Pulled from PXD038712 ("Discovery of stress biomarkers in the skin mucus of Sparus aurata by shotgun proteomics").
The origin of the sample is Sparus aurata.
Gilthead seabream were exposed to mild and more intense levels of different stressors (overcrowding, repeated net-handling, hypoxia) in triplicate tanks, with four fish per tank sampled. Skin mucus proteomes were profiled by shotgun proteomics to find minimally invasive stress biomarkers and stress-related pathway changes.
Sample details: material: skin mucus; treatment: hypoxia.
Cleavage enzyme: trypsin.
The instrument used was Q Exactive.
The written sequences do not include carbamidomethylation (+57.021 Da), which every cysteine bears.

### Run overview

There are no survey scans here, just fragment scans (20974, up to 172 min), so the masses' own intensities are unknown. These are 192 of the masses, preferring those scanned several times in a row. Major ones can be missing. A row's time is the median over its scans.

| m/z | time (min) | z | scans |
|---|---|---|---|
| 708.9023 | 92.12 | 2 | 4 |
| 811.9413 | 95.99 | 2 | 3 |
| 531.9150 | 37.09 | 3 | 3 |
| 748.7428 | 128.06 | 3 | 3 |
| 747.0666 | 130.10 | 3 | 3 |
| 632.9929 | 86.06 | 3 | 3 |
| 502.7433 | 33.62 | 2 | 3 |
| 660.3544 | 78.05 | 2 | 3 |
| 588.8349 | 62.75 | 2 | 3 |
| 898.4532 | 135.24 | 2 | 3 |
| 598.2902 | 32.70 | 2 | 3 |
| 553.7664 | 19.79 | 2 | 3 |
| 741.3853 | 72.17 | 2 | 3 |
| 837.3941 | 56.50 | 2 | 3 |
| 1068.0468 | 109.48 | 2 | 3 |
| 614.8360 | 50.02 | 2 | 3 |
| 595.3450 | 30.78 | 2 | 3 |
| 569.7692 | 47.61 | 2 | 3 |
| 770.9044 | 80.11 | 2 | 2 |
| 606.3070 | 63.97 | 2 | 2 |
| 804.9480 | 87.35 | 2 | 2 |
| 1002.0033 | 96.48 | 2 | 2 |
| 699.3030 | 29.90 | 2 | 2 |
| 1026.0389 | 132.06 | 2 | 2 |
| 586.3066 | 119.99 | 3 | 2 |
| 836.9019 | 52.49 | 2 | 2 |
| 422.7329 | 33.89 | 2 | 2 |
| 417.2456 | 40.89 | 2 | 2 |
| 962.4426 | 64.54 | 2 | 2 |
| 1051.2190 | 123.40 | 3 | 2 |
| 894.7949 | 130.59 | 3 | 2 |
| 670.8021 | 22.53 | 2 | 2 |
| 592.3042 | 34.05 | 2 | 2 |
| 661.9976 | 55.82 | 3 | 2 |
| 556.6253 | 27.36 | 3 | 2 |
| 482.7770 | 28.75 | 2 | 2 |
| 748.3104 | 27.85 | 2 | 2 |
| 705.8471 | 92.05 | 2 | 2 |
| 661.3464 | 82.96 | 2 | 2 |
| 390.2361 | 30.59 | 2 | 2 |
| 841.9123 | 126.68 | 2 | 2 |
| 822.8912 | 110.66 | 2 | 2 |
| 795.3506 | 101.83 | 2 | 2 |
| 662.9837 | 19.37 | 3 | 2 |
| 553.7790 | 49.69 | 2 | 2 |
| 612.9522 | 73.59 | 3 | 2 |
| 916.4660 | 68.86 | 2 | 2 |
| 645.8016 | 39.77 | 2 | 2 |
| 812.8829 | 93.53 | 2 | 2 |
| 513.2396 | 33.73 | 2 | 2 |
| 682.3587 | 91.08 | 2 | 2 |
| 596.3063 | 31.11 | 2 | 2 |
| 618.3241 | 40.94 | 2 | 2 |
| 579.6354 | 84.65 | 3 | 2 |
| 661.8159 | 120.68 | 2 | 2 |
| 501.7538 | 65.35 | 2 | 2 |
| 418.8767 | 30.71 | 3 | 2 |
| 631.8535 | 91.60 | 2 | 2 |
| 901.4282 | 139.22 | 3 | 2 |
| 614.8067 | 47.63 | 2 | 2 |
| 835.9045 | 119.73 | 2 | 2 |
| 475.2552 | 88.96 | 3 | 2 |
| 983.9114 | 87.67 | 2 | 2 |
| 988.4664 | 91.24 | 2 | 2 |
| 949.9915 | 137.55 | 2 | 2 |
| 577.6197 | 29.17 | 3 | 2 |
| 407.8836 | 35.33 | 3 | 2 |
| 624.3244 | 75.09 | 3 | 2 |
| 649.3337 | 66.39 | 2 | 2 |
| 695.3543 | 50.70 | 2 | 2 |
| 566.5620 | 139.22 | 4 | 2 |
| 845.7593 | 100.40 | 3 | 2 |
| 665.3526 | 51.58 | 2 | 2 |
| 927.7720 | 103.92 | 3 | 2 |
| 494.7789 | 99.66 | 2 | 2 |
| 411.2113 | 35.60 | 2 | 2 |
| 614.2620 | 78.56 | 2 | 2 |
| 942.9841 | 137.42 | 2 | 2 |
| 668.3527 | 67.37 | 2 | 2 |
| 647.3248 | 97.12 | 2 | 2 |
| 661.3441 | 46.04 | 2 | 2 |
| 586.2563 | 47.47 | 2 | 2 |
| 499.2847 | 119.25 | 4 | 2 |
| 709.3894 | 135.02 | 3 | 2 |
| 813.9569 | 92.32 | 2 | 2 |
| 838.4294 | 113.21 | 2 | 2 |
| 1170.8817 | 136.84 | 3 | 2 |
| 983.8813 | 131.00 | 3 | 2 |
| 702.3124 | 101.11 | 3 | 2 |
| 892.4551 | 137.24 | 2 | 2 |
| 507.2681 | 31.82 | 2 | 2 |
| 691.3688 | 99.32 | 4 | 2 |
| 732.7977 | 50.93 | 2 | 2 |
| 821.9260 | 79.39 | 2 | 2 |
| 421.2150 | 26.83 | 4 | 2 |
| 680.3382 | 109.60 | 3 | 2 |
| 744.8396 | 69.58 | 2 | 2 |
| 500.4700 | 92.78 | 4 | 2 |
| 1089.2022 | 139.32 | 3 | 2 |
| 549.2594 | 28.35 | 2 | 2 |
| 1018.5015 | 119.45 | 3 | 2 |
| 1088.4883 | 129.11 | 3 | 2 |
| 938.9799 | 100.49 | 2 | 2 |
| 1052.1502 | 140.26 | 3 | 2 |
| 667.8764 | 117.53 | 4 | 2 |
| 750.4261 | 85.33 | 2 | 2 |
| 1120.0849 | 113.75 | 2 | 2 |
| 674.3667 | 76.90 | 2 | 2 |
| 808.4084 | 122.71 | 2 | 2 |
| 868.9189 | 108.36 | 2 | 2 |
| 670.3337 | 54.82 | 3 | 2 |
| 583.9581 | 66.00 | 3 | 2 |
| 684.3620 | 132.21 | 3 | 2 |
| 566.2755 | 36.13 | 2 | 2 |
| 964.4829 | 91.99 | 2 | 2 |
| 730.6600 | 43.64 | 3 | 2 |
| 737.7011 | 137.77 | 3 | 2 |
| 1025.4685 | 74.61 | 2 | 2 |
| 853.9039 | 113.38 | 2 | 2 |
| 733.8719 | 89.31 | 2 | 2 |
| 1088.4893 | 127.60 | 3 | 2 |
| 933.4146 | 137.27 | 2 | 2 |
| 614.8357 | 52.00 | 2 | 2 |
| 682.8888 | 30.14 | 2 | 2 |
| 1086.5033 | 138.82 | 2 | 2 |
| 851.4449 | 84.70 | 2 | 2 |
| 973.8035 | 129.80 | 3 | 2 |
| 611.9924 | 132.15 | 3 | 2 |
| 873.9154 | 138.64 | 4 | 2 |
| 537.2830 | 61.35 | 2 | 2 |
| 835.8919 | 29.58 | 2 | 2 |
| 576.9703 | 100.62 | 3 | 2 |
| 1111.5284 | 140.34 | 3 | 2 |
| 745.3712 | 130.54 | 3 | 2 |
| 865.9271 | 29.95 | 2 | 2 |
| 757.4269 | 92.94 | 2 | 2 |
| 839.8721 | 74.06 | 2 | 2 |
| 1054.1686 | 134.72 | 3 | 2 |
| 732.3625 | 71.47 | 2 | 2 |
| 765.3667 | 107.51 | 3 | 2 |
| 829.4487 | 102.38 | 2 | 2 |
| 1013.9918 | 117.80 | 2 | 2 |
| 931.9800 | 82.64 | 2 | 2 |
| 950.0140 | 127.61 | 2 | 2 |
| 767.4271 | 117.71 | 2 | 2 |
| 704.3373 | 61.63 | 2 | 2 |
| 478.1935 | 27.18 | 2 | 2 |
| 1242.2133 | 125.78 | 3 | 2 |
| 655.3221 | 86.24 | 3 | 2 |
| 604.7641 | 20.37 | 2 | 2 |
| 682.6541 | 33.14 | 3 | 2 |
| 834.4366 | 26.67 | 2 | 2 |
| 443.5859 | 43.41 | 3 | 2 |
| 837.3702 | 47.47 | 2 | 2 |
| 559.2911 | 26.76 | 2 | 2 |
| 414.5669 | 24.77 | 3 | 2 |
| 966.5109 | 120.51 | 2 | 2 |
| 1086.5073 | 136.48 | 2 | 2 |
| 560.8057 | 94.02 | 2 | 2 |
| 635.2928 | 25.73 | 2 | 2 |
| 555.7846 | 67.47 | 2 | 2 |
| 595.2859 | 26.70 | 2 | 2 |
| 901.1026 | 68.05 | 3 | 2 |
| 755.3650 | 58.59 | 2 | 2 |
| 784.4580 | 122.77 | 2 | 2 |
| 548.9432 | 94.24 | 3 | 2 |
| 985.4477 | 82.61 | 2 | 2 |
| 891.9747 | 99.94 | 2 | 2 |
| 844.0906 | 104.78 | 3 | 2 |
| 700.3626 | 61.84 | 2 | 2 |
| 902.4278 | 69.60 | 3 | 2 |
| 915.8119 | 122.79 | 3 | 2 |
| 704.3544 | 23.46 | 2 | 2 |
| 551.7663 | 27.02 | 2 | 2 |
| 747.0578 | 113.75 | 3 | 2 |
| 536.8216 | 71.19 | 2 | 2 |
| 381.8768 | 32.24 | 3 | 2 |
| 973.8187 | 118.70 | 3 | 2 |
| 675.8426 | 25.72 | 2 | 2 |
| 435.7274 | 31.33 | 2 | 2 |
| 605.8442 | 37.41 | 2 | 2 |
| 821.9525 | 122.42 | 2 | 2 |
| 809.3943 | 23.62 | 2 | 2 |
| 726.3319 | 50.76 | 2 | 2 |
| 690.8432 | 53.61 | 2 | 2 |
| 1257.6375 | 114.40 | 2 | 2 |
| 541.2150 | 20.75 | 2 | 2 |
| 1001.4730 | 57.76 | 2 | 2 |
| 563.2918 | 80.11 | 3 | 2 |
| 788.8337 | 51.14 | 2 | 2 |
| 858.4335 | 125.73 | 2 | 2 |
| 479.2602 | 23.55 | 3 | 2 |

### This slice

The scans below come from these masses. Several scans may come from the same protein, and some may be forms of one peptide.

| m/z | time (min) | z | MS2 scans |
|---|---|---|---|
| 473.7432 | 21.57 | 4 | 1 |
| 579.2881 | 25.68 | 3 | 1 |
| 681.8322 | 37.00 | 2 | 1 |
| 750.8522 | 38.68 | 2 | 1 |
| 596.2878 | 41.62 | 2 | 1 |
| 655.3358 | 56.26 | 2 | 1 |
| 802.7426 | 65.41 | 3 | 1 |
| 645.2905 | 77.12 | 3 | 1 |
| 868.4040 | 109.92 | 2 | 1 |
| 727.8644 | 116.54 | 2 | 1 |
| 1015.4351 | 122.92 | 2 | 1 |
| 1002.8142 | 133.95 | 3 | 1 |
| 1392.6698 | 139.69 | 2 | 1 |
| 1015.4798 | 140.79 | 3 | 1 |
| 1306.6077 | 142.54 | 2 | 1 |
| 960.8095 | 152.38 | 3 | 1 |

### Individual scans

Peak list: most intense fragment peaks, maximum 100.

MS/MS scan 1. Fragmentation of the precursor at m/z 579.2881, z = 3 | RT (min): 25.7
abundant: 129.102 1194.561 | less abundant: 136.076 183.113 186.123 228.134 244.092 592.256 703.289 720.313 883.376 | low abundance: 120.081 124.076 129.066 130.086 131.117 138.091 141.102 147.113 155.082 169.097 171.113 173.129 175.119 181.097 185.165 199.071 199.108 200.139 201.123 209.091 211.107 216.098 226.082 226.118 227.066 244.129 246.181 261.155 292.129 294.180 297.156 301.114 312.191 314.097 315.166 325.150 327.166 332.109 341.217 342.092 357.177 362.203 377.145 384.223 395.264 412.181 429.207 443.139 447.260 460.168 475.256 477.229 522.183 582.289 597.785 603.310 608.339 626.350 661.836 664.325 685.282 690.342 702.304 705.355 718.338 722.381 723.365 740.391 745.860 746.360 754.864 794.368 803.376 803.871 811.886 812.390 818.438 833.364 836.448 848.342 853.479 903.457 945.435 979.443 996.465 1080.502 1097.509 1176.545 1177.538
Ion assignments:
y1 +K 147.113
y2 +N 261.155
y3 +T 362.203
y4 +D 477.229
y5 +D 592.256
y6 +Q 720.313
y7 +Y 883.376
y8 +L 996.465
y9 +T 1097.509
y10 +P 1194.561
y10++ 597.785
y11++ +K 661.836
y12++ +G 690.342
y13++ +E 754.864
y14++ +N 811.886
b2 +IN 228.134
b3 +E 357.177
b7 740.391
b8 +L 853.479
y1-H2O 129.102
y1-NH3 130.086
y2-NH3 244.129
y6-H2O 702.304
y6-NH3 703.289
y8-NH3 979.443
y10-H2O 1176.545
y10-NH3 1177.538
y13-H2O++ 745.860
y14-NH3++ 803.376
b2-NH3 211.107
b7-H2O 722.381
b7-NH3 723.365
b8-NH3 836.448
a2 200.139
int PT-CO 171.113
int PT-H2O 181.097
int GK 186.123
int PT 199.108
int TN 216.098
int NE-H2O 226.082
int NE 244.092
int YQ 292.129
int PTL-H2O 294.180
int EGK-H2O 297.156
int NEG 301.114
int PTL 312.191
int DDT-H2O 314.097
int EGK 315.166
int DDT 332.109
int GKPT 384.223
int NEGK 429.207
int QDDT 460.168
int PTLY 475.256
int YQDD 522.183
int PTLYQ 603.310
int PTLYQD 718.338
imm. Y 136.076
y13-H2O++ 13C 746.360
y14-NH3++ 13C 803.871
y14++ 13C 812.390
Possible identities:
1) INEGKPTLYQDDTNK (0.99)

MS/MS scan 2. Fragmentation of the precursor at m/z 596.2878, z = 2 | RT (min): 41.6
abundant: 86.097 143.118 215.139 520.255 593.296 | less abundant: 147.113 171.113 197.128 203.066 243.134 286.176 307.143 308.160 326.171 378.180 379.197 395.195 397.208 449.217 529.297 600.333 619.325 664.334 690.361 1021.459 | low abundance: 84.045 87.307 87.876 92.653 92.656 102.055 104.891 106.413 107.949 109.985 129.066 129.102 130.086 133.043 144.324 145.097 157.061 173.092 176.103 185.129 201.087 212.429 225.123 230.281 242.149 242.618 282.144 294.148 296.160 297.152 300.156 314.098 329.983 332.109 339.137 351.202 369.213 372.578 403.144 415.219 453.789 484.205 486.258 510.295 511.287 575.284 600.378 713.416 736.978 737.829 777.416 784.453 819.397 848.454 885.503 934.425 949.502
Ion assignments:
y1 +K 147.113
y2 +C 307.143
y3 +A 378.180
y4 +A 449.217
y5 +A 520.255
y6 +V 619.325
y7 +A 690.361
y8 +E 819.397
y9 +D 934.425
y10 +S 1021.459
b2 +GL 171.113
y1-H2O 129.102
y1-NH3 130.086
b5-H2O 484.205
a2 143.118
int AVA 242.149
int EAV-H2O 282.144
int EAV 300.156
int SDE-H2O 314.098
int SDE 332.109
int SDEA 403.144
imm. E-H2O 84.045
imm. L/I 86.097
imm. E 102.055
imm. C(cam) 133.043
Possible identities:
1) GLSDEAVAAACK (0.99)
Likely also present: EITALAPTTM[Oxidation]K (2+), giving b2 243.134, y2 294.148, y3 395.195, b4 415.219, y5 593.296, y6 664.334, y7 777.416, y8 848.454, y9 949.502

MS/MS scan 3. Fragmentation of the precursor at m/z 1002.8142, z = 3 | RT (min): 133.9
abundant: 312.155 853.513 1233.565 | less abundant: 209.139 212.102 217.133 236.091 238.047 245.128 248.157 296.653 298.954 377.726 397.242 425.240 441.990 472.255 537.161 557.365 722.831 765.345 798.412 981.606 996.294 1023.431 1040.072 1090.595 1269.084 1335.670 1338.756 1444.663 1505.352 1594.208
Ion assignments:
y6 765.345
y8 +EE 1023.431
y10 +PI 1233.565
y12 +PN 1444.663
y12++ 722.831
b2 +PF 245.128
b4 +IN 472.255
a2 217.133
Possible identities:
1) PFINPITGHVEEPMPNPIEEMTEEQK (0.60)
2) anything else (0.40)

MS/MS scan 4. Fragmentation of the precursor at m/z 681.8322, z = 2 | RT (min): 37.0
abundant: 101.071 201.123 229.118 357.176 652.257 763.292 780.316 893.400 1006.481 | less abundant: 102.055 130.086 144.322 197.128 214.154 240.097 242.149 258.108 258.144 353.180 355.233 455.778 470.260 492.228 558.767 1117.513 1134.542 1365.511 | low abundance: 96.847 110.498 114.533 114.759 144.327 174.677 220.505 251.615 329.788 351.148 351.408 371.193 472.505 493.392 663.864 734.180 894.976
Ion assignments:
y4 492.228
y5 +C 652.257
y6 +Q 780.316
y7 +L 893.400
y8 +L 1006.481
y9 +Q 1134.542
b2 +VE 229.118
b3 +Q 357.176
b4 +L 470.260
y1-NH3 130.086
y2-H2O 258.144
y6-NH3 763.292
y9-NH3 1117.513
y9-H2O++ 558.767
a2 201.123
int QL-CO 214.154
int EQ-H2O 240.097
int QL 242.149
int EQ 258.108
int EQL-H2O 353.180
int QLL 355.233
int EQL 371.193
imm. Q 101.071
imm. E 102.055
Possible identities:
1) VEQLLQCSEEK (0.99)

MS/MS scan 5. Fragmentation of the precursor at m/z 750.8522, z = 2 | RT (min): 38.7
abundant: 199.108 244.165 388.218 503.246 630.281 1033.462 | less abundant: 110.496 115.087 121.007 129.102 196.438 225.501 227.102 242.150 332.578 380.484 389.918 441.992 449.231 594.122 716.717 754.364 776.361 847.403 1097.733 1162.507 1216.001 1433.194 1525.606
Ion assignments:
y2 +PK 244.165
b6 776.361
y1-H2O 129.102
Possible identities:
1) KWVQM[Oxidation]SCYSAPK (0.60)
2) anything else (0.40)

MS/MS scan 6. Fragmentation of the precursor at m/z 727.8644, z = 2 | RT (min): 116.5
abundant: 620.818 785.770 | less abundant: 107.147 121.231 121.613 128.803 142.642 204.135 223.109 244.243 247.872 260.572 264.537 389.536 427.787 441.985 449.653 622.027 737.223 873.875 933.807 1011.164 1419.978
Ion assignments: none made
Possible identities: unidentified

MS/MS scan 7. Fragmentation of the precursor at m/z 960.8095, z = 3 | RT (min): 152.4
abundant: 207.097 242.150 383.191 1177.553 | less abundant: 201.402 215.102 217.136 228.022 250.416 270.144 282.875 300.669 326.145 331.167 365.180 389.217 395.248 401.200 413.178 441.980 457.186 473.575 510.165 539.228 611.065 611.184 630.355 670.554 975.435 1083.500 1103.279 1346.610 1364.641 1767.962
Ion assignments:
y2 +TS 207.097
b3 +GLA 242.150
b4 +F 389.217
b6 +IQ 630.355
b11 1177.553
b12-NH3 1346.610
int PNN 326.145
int SPNN 413.178
int PNNM 457.186
Possible identities:
1) GLAFIQDPDGYWIEILSPNNMVSITS (0.60)
2) anything else (0.40)

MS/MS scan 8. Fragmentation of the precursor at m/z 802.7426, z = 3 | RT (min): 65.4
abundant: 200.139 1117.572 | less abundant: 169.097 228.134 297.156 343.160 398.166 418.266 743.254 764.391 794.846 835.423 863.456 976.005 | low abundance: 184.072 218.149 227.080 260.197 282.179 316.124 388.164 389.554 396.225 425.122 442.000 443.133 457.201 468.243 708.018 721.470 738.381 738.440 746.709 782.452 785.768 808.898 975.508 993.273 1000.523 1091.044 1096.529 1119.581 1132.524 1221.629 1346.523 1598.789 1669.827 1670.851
Ion assignments:
y2 +AK 218.149
y4 +TV 418.266
y7 +HQV 782.452
y10 +EHA 1119.581
y18++ 975.508
b2 +NI 228.134
b3 +D 343.160
b4 +N 457.201
b7 +PAI 738.381
a2 200.139
int PAI 282.179
int NPAI 396.225
int DNPA 398.166
int PAIAD 468.243
y18++ 13C 976.005
Possible identities:
1) NIDNPAIADVYTEHAHQVTVAK (0.90)

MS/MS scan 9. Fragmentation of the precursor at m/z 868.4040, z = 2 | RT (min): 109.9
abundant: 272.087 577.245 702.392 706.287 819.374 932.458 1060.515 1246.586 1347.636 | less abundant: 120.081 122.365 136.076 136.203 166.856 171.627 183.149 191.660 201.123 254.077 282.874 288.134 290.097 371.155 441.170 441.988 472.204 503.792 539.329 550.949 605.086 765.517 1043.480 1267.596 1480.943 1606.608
Ion assignments:
y5 577.245
y6 +E 706.287
y7 +L 819.374
y8 +L 932.458
y9 +Q 1060.515
y10 +W 1246.586
y11 +T 1347.636
b3 +DSS 290.097
y9-NH3 1043.480
b3-H2O 272.087
b4-H2O 371.155
b5-H2O 472.204
int VT 201.123
int TW 288.134
Possible identities:
1) DSSVTWQLLEGDEEK (0.99)

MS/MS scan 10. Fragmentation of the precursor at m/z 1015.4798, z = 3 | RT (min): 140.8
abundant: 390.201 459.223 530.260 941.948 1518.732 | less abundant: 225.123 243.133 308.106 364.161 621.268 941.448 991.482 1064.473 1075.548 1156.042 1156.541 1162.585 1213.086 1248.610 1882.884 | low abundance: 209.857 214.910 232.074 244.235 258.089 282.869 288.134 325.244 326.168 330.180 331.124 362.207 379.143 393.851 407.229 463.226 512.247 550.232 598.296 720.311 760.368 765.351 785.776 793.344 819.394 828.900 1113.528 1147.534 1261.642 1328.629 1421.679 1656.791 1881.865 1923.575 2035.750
Ion assignments:
y9 1075.548
y10 +S 1162.585
y11 +V 1261.642
y12 +C 1421.679
y13 +P 1518.732
y16++ +PEH 941.448
y20++ 1156.042
b2 +[Acetyl]-SL 243.133
b3 +F 390.201
b4 +C 550.232
b5 +A 621.268
b9 1064.473
y14-H2O++ 819.394
y20-NH3++ 1147.534
b2-H2O 225.123
a3 362.207
int CA 232.074
int PC 258.089
int FC 308.106
int EVP 326.168
int SNE 331.124
int PEH 364.161
int FCA 379.143
int VPEH 463.226
int PEHPCV 720.311
y16++ 13C 941.948
y20++ 13C 1156.541
Possible identities:
1) [Acetyl]-SLFCAISNEVPEHPCVSPVSNQVFER (0.90)

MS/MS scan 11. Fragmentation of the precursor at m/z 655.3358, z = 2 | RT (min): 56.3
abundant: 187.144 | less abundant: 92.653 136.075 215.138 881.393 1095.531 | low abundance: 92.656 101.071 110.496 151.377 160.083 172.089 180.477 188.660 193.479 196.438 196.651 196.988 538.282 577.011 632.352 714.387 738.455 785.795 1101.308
Ion assignments:
y4 538.282
y7 +DNN 881.393
y9 +TL 1095.531
b2 +TI 215.138
a2 187.144
imm. Y 136.075
Possible identities:
1) TITLDNNYEVK (0.90)

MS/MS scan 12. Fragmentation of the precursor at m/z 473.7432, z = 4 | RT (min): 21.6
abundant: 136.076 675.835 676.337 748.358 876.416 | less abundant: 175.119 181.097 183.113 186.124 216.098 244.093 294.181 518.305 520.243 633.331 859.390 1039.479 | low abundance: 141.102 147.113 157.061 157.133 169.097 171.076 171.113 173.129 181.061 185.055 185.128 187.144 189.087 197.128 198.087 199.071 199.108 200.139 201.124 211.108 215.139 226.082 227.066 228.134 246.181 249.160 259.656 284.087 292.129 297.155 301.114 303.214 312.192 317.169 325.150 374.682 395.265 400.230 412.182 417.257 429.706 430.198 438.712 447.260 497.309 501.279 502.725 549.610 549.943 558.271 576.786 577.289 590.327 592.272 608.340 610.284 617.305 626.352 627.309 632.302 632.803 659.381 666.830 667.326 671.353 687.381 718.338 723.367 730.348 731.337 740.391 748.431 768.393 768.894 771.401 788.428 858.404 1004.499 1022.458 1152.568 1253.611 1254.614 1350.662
Compared with scan 1, the neutral mass is about 156.10 Da heavier. The peaks in common include that scan's b2 and b7. Shifted by that mass: scan 1's y1 to 303.214 (y2 here), y2 to 417.257 (y3 here), y3 to 518.305 (y4 here), y4 to 633.331 (y5 here), y5 to 748.358 (y6 here).
Ion assignments:
y1 +R 175.119
y2 +K 303.214
y3 +N 417.257
y4 +T 518.305
y4++ 259.656
y5 +D 633.331
y5++ 317.169
y6 +D 748.358
y6++ 374.682
y7 +Q 876.416
y7++ 438.712
y8 +Y 1039.479
y8++ 520.243
y9 +L 1152.568
y9++ 576.786
y10 +T 1253.611
y10++ 627.309
y11 +P 1350.662
y11++ 675.835
y13++ +GK 768.393
b2 +IN 228.134
b7 740.391
y3-NH3 400.230
y4-NH3 501.279
y6-H2O 730.348
y6-NH3 731.337
y7-H2O 858.404
y7-NH3 859.390
y7-H2O++ 429.706
y7-NH3++ 430.198
y8-NH3 1022.458
y11-H2O++ 666.830
y11-NH3++ 667.326
b2-NH3 211.108
b7-NH3 723.367
a2 200.139
int PT-CO 171.113
int PT-H2O 181.097
int GK 186.124
int TL-CO 187.144
int TL-H2O 197.128
int TN-H2O 198.087
int PT 199.108
int TL 215.139
int TN 216.098
int NE-H2O 226.082
int NE 244.093
int YQ 292.129
int PTL-H2O 294.181
int NEG 301.114
int PTL 312.192
int PTLYQD 718.338
imm. Y 136.076
y9++ 13C 577.289
y11++ 13C 676.337
y13++ 13C 768.894
y10 13C 1254.614
Possible identities:
1) INEGKPTLYQDDTNKR (0.99)

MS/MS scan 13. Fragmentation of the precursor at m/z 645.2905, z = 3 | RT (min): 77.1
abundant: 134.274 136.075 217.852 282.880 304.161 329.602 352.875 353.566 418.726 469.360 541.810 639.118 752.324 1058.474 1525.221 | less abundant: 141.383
Ion assignments: none made
Possible identities: no reliable match

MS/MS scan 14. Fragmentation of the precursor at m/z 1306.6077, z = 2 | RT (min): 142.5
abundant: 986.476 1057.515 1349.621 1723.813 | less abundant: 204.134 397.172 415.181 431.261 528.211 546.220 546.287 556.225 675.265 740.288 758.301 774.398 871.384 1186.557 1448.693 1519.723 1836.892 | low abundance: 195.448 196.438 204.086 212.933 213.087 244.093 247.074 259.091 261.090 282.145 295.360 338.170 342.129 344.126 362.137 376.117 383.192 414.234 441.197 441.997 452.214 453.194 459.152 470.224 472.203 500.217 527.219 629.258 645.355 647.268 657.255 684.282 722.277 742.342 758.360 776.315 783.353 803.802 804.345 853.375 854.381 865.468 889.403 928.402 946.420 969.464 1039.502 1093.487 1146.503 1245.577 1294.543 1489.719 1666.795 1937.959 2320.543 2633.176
Ion assignments:
y2 +GK 204.134
y4 +QV 431.261
y5 +D 546.287
y6 +V 645.355
y7 +E 774.398
y9 +PD 986.476
y10 +A 1057.515
y11 +E 1186.557
y12 +Y 1349.621
y13 +V 1448.693
y14 +A 1519.723
y15 +F 1666.795
y17 +IG 1836.892
y18 +T 1937.959
b4 415.181
b5 +M 546.220
b6 +E 675.265
b7 +T 776.315
b8 +I 889.403
b9 +G 946.420
b10 +F 1093.487
y4-NH3 414.234
y10-H2O 1039.502
b3-H2O 282.145
b4-H2O 397.172
b5-H2O 528.211
b6-H2O 657.255
b7-H2O 758.301
b8-H2O 871.384
b9-H2O 928.402
b11-H2O 1146.503
b12-H2O 1245.577
a6 647.268
int PD 213.087
int DQ 244.093
int DM 247.074
int ME 261.090
int PDE 342.129
int MET-H2O 344.126
int MET 362.137
int DME 376.117
int PDEV 441.197
int EVDQ 472.203
int PDEVD 556.225
int PDEVDQ 684.282
Possible identities:
1) EGLDMETIGFAVYEAPDEVDQVGK (0.99)

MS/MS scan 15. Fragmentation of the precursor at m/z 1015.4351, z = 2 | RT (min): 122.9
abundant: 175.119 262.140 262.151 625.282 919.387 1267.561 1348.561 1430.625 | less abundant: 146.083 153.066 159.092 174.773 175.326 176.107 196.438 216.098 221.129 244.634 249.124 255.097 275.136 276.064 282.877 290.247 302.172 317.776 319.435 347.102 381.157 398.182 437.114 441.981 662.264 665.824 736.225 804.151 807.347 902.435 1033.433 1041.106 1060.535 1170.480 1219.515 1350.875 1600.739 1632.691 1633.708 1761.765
Ion assignments:
y1 +R 175.119
y2 +S 262.151
y8 919.387
y9 +N 1033.433
y10 +W 1219.515
y11 +E 1348.561
y14 +GQV 1632.691
b3 +NPW 398.182
b3-NH3 381.157
imm. W 159.092
y14 13C 1633.708
Possible identities:
1) NPWGQVEWNGPWSDDSR (0.90)

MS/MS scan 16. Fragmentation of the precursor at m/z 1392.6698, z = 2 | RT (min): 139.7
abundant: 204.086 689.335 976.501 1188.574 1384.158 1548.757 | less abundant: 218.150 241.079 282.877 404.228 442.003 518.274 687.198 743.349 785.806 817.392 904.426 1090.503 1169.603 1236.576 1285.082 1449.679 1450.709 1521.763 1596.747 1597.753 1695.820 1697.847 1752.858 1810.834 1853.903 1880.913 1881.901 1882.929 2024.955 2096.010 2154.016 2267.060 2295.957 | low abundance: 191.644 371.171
Ion assignments: none made
Possible identities: no confident match

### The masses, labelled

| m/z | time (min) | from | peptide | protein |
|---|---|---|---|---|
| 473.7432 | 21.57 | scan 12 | INEGKPTLYQDDTNKR | PPL |
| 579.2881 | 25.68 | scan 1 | INEGKPTLYQDDTNK | PPL |
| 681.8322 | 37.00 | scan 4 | VEQLLQCSEEK | PPL |
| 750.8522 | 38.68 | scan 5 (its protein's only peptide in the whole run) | KWVQM[Oxidation]SCYSAPK (uncertain) | crim1, if the peptide is right (rests on one peptide) |
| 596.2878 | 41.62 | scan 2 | GLSDEAVAAACK | GLO1 |
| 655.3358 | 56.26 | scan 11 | TITLDNNYEVK | PRPF19 |
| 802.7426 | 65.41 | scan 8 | NIDNPAIADVYTEHAHQVTVAK | WDR1 |
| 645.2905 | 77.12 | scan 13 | unassigned | - |
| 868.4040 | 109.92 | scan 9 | DSSVTWQLLEGDEEK | SSB |
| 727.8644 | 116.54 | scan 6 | unassigned | - |
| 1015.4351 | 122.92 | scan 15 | NPWGQVEWNGPWSDDSR | CAPN9 |
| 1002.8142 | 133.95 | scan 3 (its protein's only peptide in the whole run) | PFINPITGHVEEPMPNPIEEMTEEQK (uncertain) | RIC8B, if the peptide is right (rests on one peptide) |
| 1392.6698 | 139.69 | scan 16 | unassigned | - |
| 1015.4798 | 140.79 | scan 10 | [Acetyl]-SLFCAISNEVPEHPCVSPVSNQVFER | PRPF19 |
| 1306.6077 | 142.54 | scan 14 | EGLDMETIGFAVYEAPDEVDQVGK | CAPN9 |
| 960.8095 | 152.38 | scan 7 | GLAFIQDPDGYWIEILSPNNMVSITS (uncertain) | GLO1, if the peptide is right |

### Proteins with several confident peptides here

- Scans 1, 4 and 12: 3 peptides of Periplakin (PPL, A0A671V0I1). These scans cover residues 55-70 and 600-610 of its 1758 residues.
- Scans 10 and 11: 2 peptides of Pre-mRNA-processing factor 19 (PRPF19, A0A671WYI7). These scans cover residues 2-27 and 430-440 of its 505 residues.
- Scans 14 and 15: 2 peptides of Calpain 9 (CAPN9, A0A671TLG5). These scans cover residues 274-290 and 406-429 of its 685 residues.